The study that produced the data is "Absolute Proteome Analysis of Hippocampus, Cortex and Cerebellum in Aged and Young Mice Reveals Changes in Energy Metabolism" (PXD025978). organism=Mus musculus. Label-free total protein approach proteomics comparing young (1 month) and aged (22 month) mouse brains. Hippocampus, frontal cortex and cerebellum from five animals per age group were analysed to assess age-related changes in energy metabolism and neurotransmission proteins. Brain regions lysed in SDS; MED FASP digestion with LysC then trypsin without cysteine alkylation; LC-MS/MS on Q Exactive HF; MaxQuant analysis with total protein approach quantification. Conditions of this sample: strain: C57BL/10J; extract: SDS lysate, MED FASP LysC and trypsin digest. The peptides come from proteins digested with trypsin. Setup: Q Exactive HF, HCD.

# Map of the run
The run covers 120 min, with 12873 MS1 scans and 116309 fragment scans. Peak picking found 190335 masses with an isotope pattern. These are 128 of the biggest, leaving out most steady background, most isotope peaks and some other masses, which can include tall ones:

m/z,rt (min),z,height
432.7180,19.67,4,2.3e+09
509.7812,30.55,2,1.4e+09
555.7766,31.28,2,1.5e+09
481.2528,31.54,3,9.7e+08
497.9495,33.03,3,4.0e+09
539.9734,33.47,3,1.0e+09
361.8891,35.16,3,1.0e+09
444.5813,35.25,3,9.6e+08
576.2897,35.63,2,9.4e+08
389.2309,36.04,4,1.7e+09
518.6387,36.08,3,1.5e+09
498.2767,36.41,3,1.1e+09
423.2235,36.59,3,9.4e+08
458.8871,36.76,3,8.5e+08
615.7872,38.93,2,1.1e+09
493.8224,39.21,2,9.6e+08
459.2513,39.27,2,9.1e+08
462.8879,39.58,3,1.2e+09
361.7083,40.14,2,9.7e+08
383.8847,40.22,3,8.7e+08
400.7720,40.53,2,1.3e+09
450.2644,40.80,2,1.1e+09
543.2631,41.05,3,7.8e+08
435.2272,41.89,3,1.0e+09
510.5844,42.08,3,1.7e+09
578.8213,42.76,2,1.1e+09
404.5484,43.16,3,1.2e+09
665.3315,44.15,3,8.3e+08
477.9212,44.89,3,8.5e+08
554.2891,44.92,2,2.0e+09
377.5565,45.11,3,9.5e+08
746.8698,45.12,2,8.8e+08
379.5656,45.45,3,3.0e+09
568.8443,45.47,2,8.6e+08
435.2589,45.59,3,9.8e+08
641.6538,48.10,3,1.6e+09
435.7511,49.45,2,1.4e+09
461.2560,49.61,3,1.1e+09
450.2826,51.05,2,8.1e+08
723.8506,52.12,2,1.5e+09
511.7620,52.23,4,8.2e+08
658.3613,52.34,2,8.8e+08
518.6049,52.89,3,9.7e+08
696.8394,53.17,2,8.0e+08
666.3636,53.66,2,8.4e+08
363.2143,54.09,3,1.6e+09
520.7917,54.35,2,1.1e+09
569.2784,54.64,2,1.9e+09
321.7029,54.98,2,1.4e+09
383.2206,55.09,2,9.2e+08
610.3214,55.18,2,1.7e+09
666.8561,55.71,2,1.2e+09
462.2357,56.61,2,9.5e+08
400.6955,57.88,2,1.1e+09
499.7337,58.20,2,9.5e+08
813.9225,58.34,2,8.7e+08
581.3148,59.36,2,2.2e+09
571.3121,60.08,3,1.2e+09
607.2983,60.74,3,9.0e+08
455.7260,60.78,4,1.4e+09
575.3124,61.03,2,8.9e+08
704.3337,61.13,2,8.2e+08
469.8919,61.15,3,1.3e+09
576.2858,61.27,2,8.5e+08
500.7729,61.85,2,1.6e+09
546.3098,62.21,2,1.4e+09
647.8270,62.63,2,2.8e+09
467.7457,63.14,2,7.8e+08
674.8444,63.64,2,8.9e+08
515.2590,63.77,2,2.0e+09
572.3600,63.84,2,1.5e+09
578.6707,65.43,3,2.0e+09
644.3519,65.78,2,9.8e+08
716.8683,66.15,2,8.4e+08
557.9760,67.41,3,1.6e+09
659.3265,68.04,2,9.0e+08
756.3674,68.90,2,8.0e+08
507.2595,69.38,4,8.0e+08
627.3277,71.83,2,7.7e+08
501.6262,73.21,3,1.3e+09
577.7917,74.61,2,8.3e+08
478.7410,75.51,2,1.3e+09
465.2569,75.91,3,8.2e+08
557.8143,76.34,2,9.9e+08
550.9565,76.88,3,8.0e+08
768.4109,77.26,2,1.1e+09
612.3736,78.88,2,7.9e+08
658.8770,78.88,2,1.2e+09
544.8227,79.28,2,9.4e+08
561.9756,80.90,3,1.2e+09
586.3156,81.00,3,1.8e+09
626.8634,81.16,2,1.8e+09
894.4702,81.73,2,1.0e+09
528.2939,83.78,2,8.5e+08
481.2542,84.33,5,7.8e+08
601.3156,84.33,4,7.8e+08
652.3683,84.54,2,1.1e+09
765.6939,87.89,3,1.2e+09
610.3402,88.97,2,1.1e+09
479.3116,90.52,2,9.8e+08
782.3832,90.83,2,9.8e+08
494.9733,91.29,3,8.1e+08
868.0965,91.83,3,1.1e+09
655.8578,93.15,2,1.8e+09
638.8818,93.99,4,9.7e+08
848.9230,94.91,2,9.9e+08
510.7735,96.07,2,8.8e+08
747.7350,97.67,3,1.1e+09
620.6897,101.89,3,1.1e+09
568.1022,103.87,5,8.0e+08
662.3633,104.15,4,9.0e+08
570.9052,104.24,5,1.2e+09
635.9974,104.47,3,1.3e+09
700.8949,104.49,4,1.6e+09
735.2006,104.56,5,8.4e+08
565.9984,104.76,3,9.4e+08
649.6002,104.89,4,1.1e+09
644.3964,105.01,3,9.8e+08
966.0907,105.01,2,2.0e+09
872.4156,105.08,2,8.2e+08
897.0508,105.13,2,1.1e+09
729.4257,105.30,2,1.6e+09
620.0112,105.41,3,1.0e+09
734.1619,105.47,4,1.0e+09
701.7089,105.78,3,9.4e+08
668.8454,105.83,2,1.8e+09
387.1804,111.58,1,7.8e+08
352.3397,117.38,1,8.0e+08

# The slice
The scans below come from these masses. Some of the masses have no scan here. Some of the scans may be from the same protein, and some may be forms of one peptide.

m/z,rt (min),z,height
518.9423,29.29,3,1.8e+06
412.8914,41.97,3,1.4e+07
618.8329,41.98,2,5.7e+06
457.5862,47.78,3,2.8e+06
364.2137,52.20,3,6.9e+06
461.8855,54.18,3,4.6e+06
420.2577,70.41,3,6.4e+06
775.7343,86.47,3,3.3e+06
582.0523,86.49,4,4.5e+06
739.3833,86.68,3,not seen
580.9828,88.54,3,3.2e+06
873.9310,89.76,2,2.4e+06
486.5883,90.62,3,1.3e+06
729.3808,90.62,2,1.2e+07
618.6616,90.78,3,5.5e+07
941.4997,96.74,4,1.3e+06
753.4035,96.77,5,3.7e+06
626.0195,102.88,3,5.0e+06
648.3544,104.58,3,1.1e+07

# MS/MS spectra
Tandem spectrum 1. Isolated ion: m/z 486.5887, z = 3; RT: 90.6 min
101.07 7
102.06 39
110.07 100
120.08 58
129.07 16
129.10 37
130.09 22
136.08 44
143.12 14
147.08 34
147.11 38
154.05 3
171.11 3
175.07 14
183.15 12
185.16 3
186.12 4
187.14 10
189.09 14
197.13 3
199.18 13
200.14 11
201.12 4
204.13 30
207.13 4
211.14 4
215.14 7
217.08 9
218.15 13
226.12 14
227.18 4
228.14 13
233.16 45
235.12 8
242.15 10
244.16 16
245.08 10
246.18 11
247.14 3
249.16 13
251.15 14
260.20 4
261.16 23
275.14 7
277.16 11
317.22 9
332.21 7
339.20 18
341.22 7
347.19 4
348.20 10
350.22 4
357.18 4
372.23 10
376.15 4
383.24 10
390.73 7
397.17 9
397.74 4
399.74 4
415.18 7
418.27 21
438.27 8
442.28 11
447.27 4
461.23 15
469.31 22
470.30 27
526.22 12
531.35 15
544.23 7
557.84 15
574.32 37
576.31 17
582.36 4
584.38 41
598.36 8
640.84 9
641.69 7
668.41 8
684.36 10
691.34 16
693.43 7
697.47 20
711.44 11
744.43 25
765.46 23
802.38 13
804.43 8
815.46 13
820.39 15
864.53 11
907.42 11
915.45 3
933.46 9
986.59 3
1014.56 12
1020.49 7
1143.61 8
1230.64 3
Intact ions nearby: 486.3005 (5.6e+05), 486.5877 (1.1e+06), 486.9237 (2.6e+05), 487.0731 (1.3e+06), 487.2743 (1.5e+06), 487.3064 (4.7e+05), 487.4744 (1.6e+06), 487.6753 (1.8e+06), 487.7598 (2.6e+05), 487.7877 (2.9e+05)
Identified fragments:
147.11: y1
218.15: y2
347.19: y3
574.32: y5
744.43: y7
815.46: y8
415.18: b4
544.23: b5
129.10: y1-H2O
130.09: y1-NH3
200.14: y2-H2O
201.12: y2-NH3
397.17: b4-H2O
526.22: b5-H2O
102.06: a1
Hits:
- EGLDEVAGIINEAK: 99%
Probably co-isolated: SSEYERIEIPIHIVPHITIGK (5+), giving b2 175.07, y2 204.13, y3 317.22, y4 418.27, y6 668.41, y7 765.46, y8 864.53

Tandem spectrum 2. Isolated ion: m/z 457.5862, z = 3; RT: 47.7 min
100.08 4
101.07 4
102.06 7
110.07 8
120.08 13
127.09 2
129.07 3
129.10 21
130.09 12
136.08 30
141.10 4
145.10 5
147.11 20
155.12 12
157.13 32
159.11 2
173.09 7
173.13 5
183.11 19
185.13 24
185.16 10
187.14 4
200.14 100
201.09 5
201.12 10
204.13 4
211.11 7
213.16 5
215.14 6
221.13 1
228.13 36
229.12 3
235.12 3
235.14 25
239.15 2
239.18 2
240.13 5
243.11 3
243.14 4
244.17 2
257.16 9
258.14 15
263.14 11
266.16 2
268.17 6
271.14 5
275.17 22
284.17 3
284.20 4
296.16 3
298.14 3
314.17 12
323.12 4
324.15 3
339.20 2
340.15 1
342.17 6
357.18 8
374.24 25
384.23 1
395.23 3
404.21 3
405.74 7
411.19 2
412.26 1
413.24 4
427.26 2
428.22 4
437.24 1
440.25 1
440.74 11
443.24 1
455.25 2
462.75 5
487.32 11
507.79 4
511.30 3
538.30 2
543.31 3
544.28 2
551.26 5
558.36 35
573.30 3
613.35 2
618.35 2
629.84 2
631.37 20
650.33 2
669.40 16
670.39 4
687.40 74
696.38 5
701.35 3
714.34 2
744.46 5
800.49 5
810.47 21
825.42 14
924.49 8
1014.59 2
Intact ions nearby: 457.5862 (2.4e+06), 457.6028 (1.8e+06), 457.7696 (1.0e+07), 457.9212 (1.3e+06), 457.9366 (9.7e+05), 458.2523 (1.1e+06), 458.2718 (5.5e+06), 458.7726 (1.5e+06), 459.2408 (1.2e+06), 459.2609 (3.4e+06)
Identified fragments:
147.11: y1
204.13: y2
275.17: y3
374.24: y4
511.30: y5
696.38: y7
825.42: y8
924.49: y9
462.75: y9^2
544.28: y10^2
185.13: b2
284.20: b3
129.10: y1-H2O
130.09: y1-NH3
257.16: y3-H2O
258.14: y3-NH3
404.21: y8-H2O^2
157.13: a2
228.13: internal-VAG
102.06: immonium E
110.07: immonium H
136.08: immonium Y
Hits:
- ALVYVENAHVAGK: 99%

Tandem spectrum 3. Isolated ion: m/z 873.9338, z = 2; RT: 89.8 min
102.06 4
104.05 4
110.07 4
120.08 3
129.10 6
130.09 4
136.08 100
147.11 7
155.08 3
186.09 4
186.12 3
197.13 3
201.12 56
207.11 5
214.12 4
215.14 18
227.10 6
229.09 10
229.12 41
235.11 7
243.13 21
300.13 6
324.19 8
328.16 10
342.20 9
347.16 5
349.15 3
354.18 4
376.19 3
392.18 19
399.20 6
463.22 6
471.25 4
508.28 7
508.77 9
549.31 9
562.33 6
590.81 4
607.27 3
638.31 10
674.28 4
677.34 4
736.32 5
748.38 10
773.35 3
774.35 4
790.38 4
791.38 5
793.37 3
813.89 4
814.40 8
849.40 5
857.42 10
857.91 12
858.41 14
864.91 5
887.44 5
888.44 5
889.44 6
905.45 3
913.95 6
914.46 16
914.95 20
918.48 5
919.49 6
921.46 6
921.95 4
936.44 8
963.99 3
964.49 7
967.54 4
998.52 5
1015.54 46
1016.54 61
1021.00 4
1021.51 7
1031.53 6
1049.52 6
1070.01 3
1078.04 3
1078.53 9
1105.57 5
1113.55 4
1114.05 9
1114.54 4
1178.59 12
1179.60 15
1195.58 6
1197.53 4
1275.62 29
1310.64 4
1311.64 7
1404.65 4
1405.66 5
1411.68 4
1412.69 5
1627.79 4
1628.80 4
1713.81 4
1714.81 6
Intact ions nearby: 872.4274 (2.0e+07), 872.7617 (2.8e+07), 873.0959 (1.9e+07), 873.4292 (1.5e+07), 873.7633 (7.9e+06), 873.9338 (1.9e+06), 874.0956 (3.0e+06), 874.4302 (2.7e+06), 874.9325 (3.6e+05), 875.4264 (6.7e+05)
Identified fragments:
147.11: y1
607.27: y5
736.32: y6
849.40: y7
936.44: y8
1049.52: y9
1275.62: y11
638.31: y11^2
1404.65: y12
243.13: b2
342.20: b3
471.25: b4
129.10: y1-H2O
130.09: y1-NH3
324.19: b3-H2O
102.06: a1
215.14: a2
864.91: precursor-NH3^2
1405.66: y12 13C
Hits:
- EIVEPELSIEVCEEK with an M+1 precursor: 99%

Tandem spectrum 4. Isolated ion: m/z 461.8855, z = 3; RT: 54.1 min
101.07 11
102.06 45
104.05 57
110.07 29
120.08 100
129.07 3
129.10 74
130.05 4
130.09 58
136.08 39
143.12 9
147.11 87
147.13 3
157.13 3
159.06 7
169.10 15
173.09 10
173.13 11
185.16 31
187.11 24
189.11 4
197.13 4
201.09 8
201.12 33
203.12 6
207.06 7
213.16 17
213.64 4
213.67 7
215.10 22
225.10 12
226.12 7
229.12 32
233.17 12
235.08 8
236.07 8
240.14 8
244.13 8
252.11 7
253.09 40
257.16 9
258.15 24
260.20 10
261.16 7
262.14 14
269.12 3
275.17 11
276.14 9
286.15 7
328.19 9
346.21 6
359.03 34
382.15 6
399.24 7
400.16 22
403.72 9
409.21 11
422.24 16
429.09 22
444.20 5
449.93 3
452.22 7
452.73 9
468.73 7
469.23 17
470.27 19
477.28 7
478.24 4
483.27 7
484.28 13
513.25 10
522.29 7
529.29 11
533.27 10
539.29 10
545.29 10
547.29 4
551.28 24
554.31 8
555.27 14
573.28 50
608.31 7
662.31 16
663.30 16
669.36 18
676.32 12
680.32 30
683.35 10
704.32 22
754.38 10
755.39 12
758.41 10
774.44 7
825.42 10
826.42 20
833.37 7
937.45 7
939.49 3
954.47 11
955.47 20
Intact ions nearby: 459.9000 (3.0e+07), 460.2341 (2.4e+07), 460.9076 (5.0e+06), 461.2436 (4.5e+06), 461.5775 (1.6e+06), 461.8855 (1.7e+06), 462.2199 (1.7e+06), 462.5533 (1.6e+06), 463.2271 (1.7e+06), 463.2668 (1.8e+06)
Identified fragments:
147.11: y1
275.17: y2
422.24: y3
551.28: y4
680.32: y5
286.15: b2
399.24: b3
470.27: b4
573.28: b5
704.32: b6
833.37: b7
129.10: y1-H2O
130.09: y1-NH3
257.16: y2-H2O
258.15: y2-NH3
533.27: y4-H2O
662.31: y5-H2O
663.30: y5-NH3
269.12: b2-NH3
555.27: b5-H2O
102.06: a1
676.32: a6
101.07: immonium Q
104.05: immonium M
120.08: immonium F
Hits:
- ERLACMEEFQK: 99%
Probably co-isolated: VDLVEAAEAHAQK (3+), giving b2 215.10, b3 328.19, y3 346.21, y4 483.27, y5 554.31, y6 683.35, y7 754.38, y8 825.42, y9 954.47

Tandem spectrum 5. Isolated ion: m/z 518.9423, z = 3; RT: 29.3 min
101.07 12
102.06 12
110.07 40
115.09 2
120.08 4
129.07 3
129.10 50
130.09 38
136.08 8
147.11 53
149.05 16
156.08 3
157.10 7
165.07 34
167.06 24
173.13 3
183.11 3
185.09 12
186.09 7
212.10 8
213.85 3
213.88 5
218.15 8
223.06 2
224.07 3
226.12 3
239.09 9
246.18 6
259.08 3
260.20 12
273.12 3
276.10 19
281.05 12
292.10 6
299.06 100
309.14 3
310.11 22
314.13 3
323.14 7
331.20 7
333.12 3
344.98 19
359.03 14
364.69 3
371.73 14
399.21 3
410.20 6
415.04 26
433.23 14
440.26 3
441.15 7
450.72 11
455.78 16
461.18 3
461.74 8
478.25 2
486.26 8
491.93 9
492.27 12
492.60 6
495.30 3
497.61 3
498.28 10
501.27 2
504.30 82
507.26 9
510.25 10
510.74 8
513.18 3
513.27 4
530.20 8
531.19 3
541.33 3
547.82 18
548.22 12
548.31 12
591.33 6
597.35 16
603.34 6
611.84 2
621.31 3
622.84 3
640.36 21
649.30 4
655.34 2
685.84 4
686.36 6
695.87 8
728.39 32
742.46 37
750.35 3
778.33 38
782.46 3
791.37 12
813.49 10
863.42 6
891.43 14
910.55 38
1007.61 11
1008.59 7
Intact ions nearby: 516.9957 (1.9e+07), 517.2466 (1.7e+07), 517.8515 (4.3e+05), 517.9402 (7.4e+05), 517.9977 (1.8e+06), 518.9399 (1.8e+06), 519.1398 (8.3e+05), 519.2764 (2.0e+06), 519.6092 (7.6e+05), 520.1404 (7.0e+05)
Identified fragments:
147.11: y1
218.15: y2
742.46: y7
371.73: y7^2
813.49: y8
910.55: y9
455.78: y9^2
1007.61: y10
504.30: y10^2
547.82: y11^2
611.84: y12^2
640.36: y13^2
276.10: b2
333.12: b3
461.18: b4
548.22: b5
129.10: y1-H2O
130.09: y1-NH3
495.30: y10-H2O^2
603.34: y12-NH3^2
695.87: y14-NH3^2
212.10: b2-CH4SO
259.08: b2-NH3
530.20: b5-H2O
531.19: b5-NH3
497.61: precursor-CH4SO^3
513.27: precursor-NH3^3
273.12: internal-GQS
410.20: internal-QSPP
101.07: immonium Q
Hits:
- M[Oxidation]QGQSPPAPTRGIAK: 99%

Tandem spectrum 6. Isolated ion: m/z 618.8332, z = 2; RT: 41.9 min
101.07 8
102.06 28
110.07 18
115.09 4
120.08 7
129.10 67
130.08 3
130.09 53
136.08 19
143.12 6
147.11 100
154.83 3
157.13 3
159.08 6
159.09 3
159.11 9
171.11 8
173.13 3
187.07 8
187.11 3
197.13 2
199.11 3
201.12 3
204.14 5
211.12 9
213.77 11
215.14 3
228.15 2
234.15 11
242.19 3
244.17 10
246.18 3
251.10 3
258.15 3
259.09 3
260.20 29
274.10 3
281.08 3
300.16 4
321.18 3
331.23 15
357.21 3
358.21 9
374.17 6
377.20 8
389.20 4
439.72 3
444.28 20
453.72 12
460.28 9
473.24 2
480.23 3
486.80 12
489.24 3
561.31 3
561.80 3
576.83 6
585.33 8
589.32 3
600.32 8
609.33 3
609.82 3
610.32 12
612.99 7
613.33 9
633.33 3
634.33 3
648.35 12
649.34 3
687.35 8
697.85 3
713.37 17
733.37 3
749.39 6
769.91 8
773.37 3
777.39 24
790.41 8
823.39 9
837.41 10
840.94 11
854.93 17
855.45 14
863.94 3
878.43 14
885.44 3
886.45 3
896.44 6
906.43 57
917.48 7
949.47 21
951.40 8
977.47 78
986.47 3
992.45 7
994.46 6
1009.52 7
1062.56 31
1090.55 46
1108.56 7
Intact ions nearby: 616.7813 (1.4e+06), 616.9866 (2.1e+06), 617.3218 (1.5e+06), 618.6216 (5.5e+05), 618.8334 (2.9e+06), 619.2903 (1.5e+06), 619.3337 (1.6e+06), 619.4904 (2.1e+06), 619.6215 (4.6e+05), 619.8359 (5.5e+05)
Identified fragments:
147.11: y1
260.20: y2
331.23: y3
460.28: y4
589.32: y5
896.44: y8
1009.52: y9
228.15: b2
648.35: b6
777.39: b7
389.20: b7^2
906.43: b8
453.72: b8^2
977.47: b9
489.24: b9^2
1090.55: b10
129.10: y1-H2O
130.09: y1-NH3
242.19: y2-H2O
878.43: y8-H2O
211.12: b2-NH3
480.23: b9-H2O^2
949.47: a9
1062.56: a10
609.82: precursor-H2O^2
610.32: precursor-NH3^2
173.13: internal-LS-CO
201.12: internal-LS
258.15: internal-LSG
259.09: internal-EE
102.06: immonium E
136.08: immonium Y
Hits:
- ARLSGYEEALK: 99%

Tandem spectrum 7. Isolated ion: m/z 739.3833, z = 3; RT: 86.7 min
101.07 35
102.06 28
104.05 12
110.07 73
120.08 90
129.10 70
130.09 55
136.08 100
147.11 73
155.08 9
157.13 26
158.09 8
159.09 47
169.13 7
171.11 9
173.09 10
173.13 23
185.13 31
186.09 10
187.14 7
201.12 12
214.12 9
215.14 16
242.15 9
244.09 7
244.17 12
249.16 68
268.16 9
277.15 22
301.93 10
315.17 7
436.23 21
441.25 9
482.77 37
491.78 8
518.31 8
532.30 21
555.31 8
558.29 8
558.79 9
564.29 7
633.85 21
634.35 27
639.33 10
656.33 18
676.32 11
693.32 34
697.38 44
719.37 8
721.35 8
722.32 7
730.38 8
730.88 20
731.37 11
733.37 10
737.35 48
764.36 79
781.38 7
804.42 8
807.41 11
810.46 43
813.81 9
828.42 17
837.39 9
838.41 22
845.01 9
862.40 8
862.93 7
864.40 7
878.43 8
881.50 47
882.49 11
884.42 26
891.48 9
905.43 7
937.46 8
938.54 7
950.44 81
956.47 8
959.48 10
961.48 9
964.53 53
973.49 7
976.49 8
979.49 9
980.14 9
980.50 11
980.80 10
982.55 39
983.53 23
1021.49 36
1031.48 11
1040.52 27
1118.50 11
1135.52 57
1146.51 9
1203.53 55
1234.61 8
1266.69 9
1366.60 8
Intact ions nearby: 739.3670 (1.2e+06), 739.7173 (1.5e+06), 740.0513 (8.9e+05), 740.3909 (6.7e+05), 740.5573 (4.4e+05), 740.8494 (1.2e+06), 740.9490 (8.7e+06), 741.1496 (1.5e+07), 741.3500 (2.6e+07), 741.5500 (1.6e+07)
Identified fragments:
147.11: y1
436.23: y4
564.29: y5
693.32: y6
764.36: y7
950.44: y8
1021.49: y9
1135.52: y10
555.31: b5
697.38: b7
810.46: b8
881.50: b9
441.25: b9^2
982.55: b10
491.78: b10^2
1266.69: b13
633.85: b13^2
129.10: y1-H2O
130.09: y1-NH3
1118.50: y10-NH3
964.53: b10-H2O
482.77: b10-H2O^2
532.30: b11-H2O^2
961.48: b19-NH3^2
733.37: precursor-H2O^3
155.08: internal-AT-H2O
157.13: internal-AL-CO
158.09: internal-NA-CO
173.09: internal-AT
173.13: internal-TV-CO
185.13: internal-AL
186.09: internal-NA
201.12: internal-TV
214.12: internal-NV
315.17: internal-TVN
101.07: immonium Q
102.06: immonium E
104.05: immonium M
159.09: immonium W
634.35: b13^2 13C
Hits:
- NNVRAAALATVNAWAEQTGMK: 99%

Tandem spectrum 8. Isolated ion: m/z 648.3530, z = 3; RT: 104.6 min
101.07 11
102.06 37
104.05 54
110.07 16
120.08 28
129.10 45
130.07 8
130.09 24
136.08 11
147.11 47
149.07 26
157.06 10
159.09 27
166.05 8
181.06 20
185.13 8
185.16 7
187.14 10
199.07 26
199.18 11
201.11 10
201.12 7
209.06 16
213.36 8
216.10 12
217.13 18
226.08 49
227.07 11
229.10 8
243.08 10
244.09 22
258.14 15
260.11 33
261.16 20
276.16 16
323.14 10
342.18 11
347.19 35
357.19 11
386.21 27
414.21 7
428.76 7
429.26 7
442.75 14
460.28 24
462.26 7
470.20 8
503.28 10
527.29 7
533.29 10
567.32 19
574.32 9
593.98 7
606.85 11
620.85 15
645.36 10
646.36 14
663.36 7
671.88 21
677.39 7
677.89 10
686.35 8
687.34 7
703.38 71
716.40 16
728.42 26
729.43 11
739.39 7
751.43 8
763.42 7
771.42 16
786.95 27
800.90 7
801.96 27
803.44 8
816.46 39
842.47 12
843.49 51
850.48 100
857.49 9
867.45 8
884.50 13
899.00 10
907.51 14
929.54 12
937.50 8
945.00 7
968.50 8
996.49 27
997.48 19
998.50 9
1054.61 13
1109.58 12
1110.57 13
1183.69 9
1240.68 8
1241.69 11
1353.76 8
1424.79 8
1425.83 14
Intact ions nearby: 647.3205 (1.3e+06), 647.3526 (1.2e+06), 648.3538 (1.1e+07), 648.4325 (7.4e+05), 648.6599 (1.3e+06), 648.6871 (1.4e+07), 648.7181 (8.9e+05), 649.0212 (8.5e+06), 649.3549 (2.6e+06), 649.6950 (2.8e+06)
Identified fragments:
147.11: y1
276.16: y2
347.19: y3
460.28: y4
646.36: y5
703.38: y6
816.46: y7
929.54: y8
671.88: y11^2
728.42: y12^2
801.96: y13^2
850.48: y14^2
567.32: y14^3
907.51: y15^2
244.09: b2
1240.68: b10
620.85: b10^2
129.10: y1-H2O
130.09: y1-NH3
258.14: y2-H2O
686.35: y6-NH3
663.36: y11-NH3^2
899.00: y15-NH3^2
226.08: b2-H2O
227.07: b2-NH3
323.14: b3-H2O
470.20: b4-H2O
739.39: b6-H2O
867.45: b7-H2O
996.49: b8-H2O
997.48: b8-NH3
1109.58: b9-H2O
1110.57: b9-NH3
102.06: a1
216.10: a2
185.13: internal-LA
357.19: internal-LGW
414.21: internal-RQE
527.29: internal-LRQE
771.42: internal-PFLRQE
101.07: immonium Q
120.08: immonium F
159.09: immonium W
1241.69: b10 13C
Hits:
- ENPFLRQELLGWLAEK: 99%

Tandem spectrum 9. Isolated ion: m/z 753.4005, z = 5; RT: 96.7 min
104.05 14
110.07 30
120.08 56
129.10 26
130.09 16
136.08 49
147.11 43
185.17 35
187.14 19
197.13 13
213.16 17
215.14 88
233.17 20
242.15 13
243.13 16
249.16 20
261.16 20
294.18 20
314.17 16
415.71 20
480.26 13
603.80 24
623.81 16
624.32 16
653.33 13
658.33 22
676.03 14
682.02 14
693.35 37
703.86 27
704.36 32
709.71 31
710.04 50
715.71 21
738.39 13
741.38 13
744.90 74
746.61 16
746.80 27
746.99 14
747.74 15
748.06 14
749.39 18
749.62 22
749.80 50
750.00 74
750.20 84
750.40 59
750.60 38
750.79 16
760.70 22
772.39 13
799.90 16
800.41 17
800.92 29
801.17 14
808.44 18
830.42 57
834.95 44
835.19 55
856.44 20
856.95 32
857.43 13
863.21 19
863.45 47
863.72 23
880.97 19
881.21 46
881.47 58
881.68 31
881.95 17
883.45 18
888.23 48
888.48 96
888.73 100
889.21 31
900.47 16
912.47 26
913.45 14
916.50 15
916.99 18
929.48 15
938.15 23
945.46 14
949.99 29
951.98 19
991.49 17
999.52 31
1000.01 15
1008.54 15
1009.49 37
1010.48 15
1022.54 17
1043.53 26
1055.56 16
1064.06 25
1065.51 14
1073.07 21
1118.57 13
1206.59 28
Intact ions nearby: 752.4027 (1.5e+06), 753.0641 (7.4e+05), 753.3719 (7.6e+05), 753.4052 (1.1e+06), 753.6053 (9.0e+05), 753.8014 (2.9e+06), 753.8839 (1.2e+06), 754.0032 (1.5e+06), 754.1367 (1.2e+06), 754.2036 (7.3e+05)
Identified fragments:
147.11: y1
294.18: y2
197.13: y3^2
261.16: y4^2
693.35: y6
830.42: y7
415.71: y7^2
929.48: y8
1043.53: y9
1206.59: y10
603.80: y10^2
703.86: y12^2
243.13: b2
314.17: b3
653.33: b12^2
1022.54: b19^2
682.02: b19^3
1073.07: b20^2
715.71: b20^3
129.10: y1-H2O
130.09: y1-NH3
912.47: y8-NH3
800.92: y14-H2O^2
772.39: b14-NH3^2
900.47: b17-NH3^2
1064.06: b20-H2O^2
215.14: a2
749.80: precursor-H2O^5
750.00: precursor-NH3^5
110.07: immonium H
120.08: immonium F
136.08: immonium Y
704.36: y12^2 13C
750.20: precursor-NH3^5 13C
750.40: precursor-NH3^5 13C2
750.60: precursor-NH3^5 13C3
Hits:
- EIAIHIGDRDNAVRNAALNTIVTVYNVHGDQVFK: 90%

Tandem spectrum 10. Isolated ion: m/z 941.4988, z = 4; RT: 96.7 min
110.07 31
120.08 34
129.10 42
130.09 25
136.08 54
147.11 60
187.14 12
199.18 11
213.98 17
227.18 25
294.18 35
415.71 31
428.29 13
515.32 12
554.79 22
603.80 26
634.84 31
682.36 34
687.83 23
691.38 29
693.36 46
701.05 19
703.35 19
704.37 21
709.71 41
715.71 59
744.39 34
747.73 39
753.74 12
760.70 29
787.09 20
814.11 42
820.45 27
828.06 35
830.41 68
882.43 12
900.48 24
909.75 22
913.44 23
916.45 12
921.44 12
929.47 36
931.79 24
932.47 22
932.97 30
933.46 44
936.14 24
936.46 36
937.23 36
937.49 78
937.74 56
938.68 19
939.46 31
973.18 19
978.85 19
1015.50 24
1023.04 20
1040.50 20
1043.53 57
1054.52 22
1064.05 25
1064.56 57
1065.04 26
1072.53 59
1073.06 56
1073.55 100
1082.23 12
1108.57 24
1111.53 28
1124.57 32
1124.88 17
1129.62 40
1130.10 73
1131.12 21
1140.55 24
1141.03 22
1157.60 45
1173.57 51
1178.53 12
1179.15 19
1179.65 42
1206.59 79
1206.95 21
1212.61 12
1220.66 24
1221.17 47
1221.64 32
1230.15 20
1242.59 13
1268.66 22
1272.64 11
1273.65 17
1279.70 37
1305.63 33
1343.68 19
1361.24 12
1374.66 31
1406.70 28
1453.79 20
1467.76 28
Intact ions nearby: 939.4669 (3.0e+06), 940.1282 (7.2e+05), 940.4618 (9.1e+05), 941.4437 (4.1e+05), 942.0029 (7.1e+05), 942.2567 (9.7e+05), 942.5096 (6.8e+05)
The same neutral mass as scan 9, at another charge and at about the same time. The peaks in common include scan 9's y2, y6, y7, y7^2, y8, y9, y10 and y10^2.
Identified fragments:
147.11: y1
294.18: y2
693.36: y6
830.41: y7
415.71: y7^2
929.47: y8
1043.53: y9
1206.59: y10
603.80: y10^2
1406.70: y12
787.09: y21^3
1305.63: b12
1073.06: b20^2
715.71: b20^3
1129.62: b21^2
1179.15: b22^2
129.10: y1-H2O
130.09: y1-NH3
744.39: y13-H2O^2
1064.05: b20-H2O^2
1064.56: b20-NH3^2
1220.66: b23-H2O^2
1221.17: b23-NH3^2
937.23: precursor-NH3^4
110.07: immonium H
120.08: immonium F
136.08: immonium Y
937.49: precursor-NH3^4 13C
937.74: precursor-NH3^4 13C2
1073.55: b20^2 13C
1179.65: b22^2 13C
Hits:
- EIAIHIGDRDNAVRNAALNTIVTVYNVHGDQVFK: 90%

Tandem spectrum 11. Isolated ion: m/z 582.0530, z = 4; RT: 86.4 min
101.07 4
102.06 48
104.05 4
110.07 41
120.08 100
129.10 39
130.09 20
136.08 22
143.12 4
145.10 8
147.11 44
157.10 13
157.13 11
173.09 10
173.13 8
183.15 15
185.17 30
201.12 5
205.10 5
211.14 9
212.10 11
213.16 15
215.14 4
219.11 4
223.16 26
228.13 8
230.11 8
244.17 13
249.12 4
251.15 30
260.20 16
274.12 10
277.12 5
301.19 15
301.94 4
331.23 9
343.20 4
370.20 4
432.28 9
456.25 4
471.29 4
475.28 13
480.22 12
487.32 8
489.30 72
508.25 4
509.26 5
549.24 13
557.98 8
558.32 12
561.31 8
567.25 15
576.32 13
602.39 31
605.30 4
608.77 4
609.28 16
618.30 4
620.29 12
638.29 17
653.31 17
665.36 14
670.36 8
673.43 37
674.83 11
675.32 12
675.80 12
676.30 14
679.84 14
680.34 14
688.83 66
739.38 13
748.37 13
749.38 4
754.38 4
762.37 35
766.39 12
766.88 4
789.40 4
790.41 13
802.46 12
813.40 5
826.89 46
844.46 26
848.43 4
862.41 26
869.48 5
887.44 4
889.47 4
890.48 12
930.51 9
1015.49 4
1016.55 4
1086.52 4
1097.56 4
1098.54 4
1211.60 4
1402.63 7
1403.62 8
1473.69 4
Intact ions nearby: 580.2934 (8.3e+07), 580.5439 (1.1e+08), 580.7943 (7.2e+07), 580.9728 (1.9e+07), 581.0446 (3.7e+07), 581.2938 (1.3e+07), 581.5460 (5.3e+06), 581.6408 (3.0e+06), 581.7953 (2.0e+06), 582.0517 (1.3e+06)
Identified fragments:
147.11: y1
260.20: y2
331.23: y3
432.28: y4
489.30: y5
602.39: y6
673.43: y7
802.46: y8
844.46: y16^2
251.15: b2
480.22: b4
567.25: b5
638.29: b6
653.31: b12^2
688.83: b13^2
762.37: b14^2
826.89: b15^2
862.41: b16^2
129.10: y1-H2O
130.09: y1-NH3
471.29: y5-H2O
549.24: b5-H2O
620.29: b6-H2O
609.28: b11-NH3^2
223.16: a2
145.10: internal-TA-CO
173.09: internal-TA
212.10: internal-GTA-H2O
219.11: internal-AF
228.13: internal-IN
230.11: internal-GTA
249.12: internal-FE-CO
277.12: internal-FE
343.20: internal-ALGT
102.06: immonium E
110.07: immonium H
120.08: immonium F
Hits:
- HINDSAPEVRDAAFEALGTALK: 99%

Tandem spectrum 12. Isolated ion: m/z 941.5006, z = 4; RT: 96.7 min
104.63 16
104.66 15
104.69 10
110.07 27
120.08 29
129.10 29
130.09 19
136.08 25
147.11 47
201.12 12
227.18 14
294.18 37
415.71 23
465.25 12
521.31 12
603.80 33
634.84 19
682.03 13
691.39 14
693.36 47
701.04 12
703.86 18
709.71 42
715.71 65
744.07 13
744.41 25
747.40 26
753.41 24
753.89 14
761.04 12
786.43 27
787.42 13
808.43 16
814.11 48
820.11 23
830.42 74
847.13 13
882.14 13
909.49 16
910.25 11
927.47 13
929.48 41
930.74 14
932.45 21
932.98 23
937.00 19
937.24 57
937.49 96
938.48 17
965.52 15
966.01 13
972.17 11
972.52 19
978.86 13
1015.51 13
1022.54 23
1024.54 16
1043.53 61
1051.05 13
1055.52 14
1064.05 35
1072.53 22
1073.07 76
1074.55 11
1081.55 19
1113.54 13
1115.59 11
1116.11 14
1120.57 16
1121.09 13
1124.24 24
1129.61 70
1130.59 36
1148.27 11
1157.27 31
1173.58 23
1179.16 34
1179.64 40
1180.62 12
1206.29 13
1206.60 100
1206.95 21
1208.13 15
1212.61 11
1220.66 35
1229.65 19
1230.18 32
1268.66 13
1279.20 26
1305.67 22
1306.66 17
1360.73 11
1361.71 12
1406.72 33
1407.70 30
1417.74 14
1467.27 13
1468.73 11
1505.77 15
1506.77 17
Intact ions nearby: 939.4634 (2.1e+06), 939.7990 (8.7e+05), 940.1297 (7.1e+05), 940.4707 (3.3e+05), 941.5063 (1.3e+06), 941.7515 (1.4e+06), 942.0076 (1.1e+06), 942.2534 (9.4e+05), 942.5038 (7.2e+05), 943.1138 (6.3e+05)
Same neutral mass as scan 9, in a different charge state and at about the same time. Shared peaks include scan 9's y6, y7, y7^2, y8, y9, y10, y10^2 and y12^2.
Identified fragments:
147.11: y1
294.18: y2
521.31: y4
693.36: y6
830.42: y7
415.71: y7^2
929.48: y8
465.25: y8^2
1043.53: y9
1206.60: y10
603.80: y10^2
1406.72: y12
703.86: y12^2
1505.77: y13
753.41: y13^2
972.17: y26^3
1120.57: b10
1305.67: b12
965.52: b18^2
1022.54: b19^2
682.03: b19^3
1073.07: b20^2
715.71: b20^3
1129.61: b21^2
1179.16: b22^2
786.43: b22^3
1229.65: b23^2
820.11: b23^3
1279.20: b24^2
1360.73: b25^2
1417.74: b26^2
1467.27: b27^2
1081.55: b30^3
1124.24: b31^3
1157.27: b32^3
1206.29: b33^3
129.10: y1-H2O
130.09: y1-NH3
1506.77: y27-NH3^2
1064.05: b20-H2O^2
1121.09: b21-NH3^2
1220.66: b23-H2O^2
937.00: precursor-H2O^4
937.24: precursor-NH3^4
201.12: internal-VT
110.07: immonium H
120.08: immonium F
136.08: immonium Y
937.49: precursor-NH3^4 13C
Hits:
- EIAIHIGDRDNAVRNAALNTIVTVYNVHGDQVFK: 99%

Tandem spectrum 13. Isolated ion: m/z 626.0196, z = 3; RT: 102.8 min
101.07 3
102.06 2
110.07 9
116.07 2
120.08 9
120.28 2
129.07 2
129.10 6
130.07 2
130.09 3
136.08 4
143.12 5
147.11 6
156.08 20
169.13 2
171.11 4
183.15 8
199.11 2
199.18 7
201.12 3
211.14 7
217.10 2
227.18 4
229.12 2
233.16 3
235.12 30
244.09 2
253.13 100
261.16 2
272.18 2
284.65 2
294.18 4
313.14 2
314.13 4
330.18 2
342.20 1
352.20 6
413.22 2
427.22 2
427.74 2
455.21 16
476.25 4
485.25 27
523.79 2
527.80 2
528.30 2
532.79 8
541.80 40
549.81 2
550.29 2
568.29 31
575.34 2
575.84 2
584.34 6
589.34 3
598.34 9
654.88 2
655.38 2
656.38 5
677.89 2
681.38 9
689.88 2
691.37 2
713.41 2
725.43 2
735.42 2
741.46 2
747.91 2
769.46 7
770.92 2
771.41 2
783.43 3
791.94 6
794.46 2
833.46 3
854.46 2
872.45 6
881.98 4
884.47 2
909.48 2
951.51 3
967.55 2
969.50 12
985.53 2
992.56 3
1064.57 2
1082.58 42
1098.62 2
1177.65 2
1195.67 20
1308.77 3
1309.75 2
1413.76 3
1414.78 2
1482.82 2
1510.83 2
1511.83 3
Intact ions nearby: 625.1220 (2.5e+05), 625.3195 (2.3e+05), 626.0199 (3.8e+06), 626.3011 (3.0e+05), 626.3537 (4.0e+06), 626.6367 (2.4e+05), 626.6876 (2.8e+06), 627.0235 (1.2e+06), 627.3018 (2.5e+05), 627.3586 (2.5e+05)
Identified fragments:
156.08: y1
253.13: y2
352.20: y3
455.21: y4
568.29: y5
284.65: y5^2
681.38: y6
794.46: y7
909.48: y8
833.46: y15^2
881.98: y16^2
211.14: b2
769.46: b7
967.55: b9
1082.58: b10
541.80: b10^2
1195.67: b11
598.34: b11^2
654.88: b12^2
235.12: y2-H2O
294.18: b3-H2O
1064.57: b10-H2O
532.79: b10-H2O^2
1177.65: b11-H2O
589.34: b11-H2O^2
183.15: a2
741.46: a7
171.11: internal-PT-CO
199.11: internal-PT
199.18: internal-LI-CO
201.12: internal-DL-CO
217.10: internal-LC
227.18: internal-LI
229.12: internal-DL
314.13: internal-PTD
330.18: internal-ILC
342.20: internal-DLI
413.22: internal-LCVP
427.22: internal-PTDL
656.38: internal-PTLRST
110.07: immonium H
655.38: b12^2 13C
Hits:
- LPTLRSTPTDLILCVPH: 99%

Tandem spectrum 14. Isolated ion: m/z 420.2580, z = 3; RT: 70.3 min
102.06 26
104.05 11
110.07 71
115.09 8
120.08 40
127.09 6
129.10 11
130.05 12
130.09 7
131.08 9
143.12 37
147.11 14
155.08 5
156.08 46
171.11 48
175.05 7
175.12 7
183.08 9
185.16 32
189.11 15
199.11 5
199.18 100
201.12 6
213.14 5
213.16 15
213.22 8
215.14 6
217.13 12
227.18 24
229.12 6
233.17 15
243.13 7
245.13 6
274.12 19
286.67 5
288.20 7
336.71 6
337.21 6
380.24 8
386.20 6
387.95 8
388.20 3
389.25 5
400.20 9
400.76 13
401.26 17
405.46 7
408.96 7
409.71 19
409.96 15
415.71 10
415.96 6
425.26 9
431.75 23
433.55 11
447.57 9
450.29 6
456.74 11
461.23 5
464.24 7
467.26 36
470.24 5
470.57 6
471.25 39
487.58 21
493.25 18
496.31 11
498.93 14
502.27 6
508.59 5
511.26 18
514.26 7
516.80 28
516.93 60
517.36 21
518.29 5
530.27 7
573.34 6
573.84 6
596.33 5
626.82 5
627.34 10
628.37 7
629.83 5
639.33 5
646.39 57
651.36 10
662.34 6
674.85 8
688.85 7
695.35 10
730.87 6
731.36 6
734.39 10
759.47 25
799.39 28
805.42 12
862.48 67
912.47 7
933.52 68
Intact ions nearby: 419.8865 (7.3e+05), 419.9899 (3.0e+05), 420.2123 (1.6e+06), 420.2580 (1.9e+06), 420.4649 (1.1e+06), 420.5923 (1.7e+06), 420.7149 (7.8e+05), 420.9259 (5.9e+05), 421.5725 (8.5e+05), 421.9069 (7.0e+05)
Identified fragments:
147.11: y1
646.39: y5
759.47: y6
380.24: y6^2
862.48: y7
431.75: y7^2
933.52: y8
467.26: y8^2
516.80: y9^2
573.34: y10^2
227.18: b2
129.10: y1-H2O
130.09: y1-NH3
199.18: a2
274.12: internal-VAC
102.06: immonium E
573.84: y10^2 13C
Hits:
- IIVACIETLRK: 99%

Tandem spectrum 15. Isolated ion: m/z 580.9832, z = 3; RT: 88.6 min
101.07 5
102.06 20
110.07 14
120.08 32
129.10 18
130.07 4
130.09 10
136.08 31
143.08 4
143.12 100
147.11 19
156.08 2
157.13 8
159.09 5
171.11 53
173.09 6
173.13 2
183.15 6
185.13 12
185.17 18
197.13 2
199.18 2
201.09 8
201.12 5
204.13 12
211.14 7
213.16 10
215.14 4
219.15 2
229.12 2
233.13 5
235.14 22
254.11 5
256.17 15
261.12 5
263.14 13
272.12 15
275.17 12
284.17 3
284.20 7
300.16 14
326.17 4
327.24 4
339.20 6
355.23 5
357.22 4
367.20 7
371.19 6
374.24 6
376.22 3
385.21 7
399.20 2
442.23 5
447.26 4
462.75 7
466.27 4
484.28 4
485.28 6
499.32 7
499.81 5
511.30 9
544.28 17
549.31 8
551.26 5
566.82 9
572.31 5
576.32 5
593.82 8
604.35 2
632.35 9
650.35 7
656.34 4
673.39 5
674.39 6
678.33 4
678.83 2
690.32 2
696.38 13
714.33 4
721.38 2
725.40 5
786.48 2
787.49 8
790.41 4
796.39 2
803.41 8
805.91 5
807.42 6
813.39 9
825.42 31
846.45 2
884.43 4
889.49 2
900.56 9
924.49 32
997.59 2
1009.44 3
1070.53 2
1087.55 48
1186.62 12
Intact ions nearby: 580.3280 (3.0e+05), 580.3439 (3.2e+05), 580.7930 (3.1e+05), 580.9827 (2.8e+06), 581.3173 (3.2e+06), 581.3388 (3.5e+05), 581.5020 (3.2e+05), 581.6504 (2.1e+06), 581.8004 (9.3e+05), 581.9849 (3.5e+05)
Against scan 2, the neutral mass is about 370.19 Da heavier. Recurring here: that scan's y3, y4, y5, y7, y8, y9, y9^2 and y10^2.
Identified fragments:
147.11: y1
204.13: y2
275.17: y3
374.24: y4
511.30: y5
696.38: y7
825.42: y8
924.49: y9
462.75: y9^2
1087.55: y10
544.28: y10^2
1186.62: y11
593.82: y11^2
171.11: b2
300.16: b3
371.19: b4
442.23: b5
129.10: y1-H2O
130.09: y1-NH3
357.22: y4-NH3
1070.53: y10-NH3
143.12: a2
143.08: internal-AA
157.13: internal-AL-CO
173.09: internal-EA-CO
185.13: internal-AL
185.17: internal-LV-CO
201.09: internal-EA
201.12: internal-VE-CO
213.16: internal-LV
229.12: internal-VE
235.14: internal-VY-CO
254.11: internal-EAA-H2O
256.17: internal-AAL
263.14: internal-VY
272.12: internal-EAA
284.20: internal-ALV
355.23: internal-AALV
376.22: internal-LVY
385.21: internal-LEAA
447.26: internal-ALVY
102.06: immonium E
110.07: immonium H
136.08: immonium Y
Hits:
- GLEAALVYVENAHVAGK: 99%

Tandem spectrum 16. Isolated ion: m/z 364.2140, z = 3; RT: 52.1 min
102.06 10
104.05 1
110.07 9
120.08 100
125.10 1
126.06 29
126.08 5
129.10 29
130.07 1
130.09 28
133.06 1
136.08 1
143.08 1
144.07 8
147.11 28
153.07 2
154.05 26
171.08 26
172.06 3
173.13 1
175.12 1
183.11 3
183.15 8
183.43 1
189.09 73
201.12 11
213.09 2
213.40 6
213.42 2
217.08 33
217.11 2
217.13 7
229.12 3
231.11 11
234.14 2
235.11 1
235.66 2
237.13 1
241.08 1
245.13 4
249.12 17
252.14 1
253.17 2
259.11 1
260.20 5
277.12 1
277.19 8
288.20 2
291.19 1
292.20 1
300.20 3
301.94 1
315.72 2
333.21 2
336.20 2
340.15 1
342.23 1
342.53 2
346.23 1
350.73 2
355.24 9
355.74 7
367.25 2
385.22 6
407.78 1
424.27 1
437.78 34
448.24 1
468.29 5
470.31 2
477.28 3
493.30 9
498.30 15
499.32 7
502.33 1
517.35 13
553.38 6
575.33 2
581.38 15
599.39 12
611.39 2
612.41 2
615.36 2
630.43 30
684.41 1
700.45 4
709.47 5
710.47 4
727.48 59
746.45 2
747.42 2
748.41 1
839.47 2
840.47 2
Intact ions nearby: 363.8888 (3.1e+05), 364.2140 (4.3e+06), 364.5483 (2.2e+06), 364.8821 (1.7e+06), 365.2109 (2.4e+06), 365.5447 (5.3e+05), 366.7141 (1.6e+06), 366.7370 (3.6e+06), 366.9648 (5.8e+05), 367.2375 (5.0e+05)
Identified fragments:
147.11: y1
260.20: y2
517.35: y4
630.43: y5
315.72: y5^2
727.48: y6
437.78: y7^2
217.08: b2
129.10: y1-H2O
130.09: y1-NH3
612.41: y5-H2O
709.47: y6-H2O
355.24: y6-H2O^2
355.74: y6-NH3^2
493.30: y8-H2O^2
189.09: a2
217.13: internal-FP-CO
245.13: internal-FP
249.12: internal-EF-CO
259.11: internal-EF-H2O
277.12: internal-EF
367.25: internal-PIR
468.29: internal-PIRT
581.38: internal-PIRTL
102.06: immonium E
120.08: immonium F
Hits:
- SEFPIRTLK: 99%

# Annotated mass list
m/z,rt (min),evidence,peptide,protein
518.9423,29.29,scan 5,M[Oxidation]QGQSPPAPTRGIAK,Ckap5
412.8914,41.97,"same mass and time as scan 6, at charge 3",ARLSGYEEALK,Ckap5
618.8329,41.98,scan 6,ARLSGYEEALK,Ckap5
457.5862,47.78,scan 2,ALVYVENAHVAGK,Ckap5
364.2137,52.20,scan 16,SEFPIRTLK,Ckap5
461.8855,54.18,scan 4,ERLACMEEFQK,Ckap5
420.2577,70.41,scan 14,IIVACIETLRK,Ckap5
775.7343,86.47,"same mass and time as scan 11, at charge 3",HINDSAPEVRDAAFEALGTALK,Ckap5
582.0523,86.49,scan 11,HINDSAPEVRDAAFEALGTALK,Ckap5
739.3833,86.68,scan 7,NNVRAAALATVNAWAEQTGMK,Ckap5
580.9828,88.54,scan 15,GLEAALVYVENAHVAGK,Ckap5
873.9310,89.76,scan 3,EIVEPELSIEVCEEK with an M+1 precursor,Ckap5
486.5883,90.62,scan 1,EGLDEVAGIINEAK,Ckap5
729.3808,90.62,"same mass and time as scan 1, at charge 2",EGLDEVAGIINEAK,Ckap5
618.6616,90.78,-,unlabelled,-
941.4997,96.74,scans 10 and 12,EIAIHIGDRDNAVRNAALNTIVTVYNVHGDQVFK,Ckap5
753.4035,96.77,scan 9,EIAIHIGDRDNAVRNAALNTIVTVYNVHGDQVFK,Ckap5
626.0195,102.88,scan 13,LPTLRSTPTDLILCVPH,Ckap5
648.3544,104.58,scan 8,ENPFLRQELLGWLAEK,Ckap5

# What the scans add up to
- Scans 1, 2, 3, 4, 5, 6, 7, 8, 9, 10, 11, 12, 13, 14, 15 and 16: 14 peptides of Cytoskeleton-associated protein 5 (Ckap5, A2AGT5). These scans cover residues 23-33, 68-84, 140-150, 447-468, 581-595, 615-625, 812-826, 879-892, 955-975, 990-1022, 1370-1403 and 1753-1761 of its 2032 residues.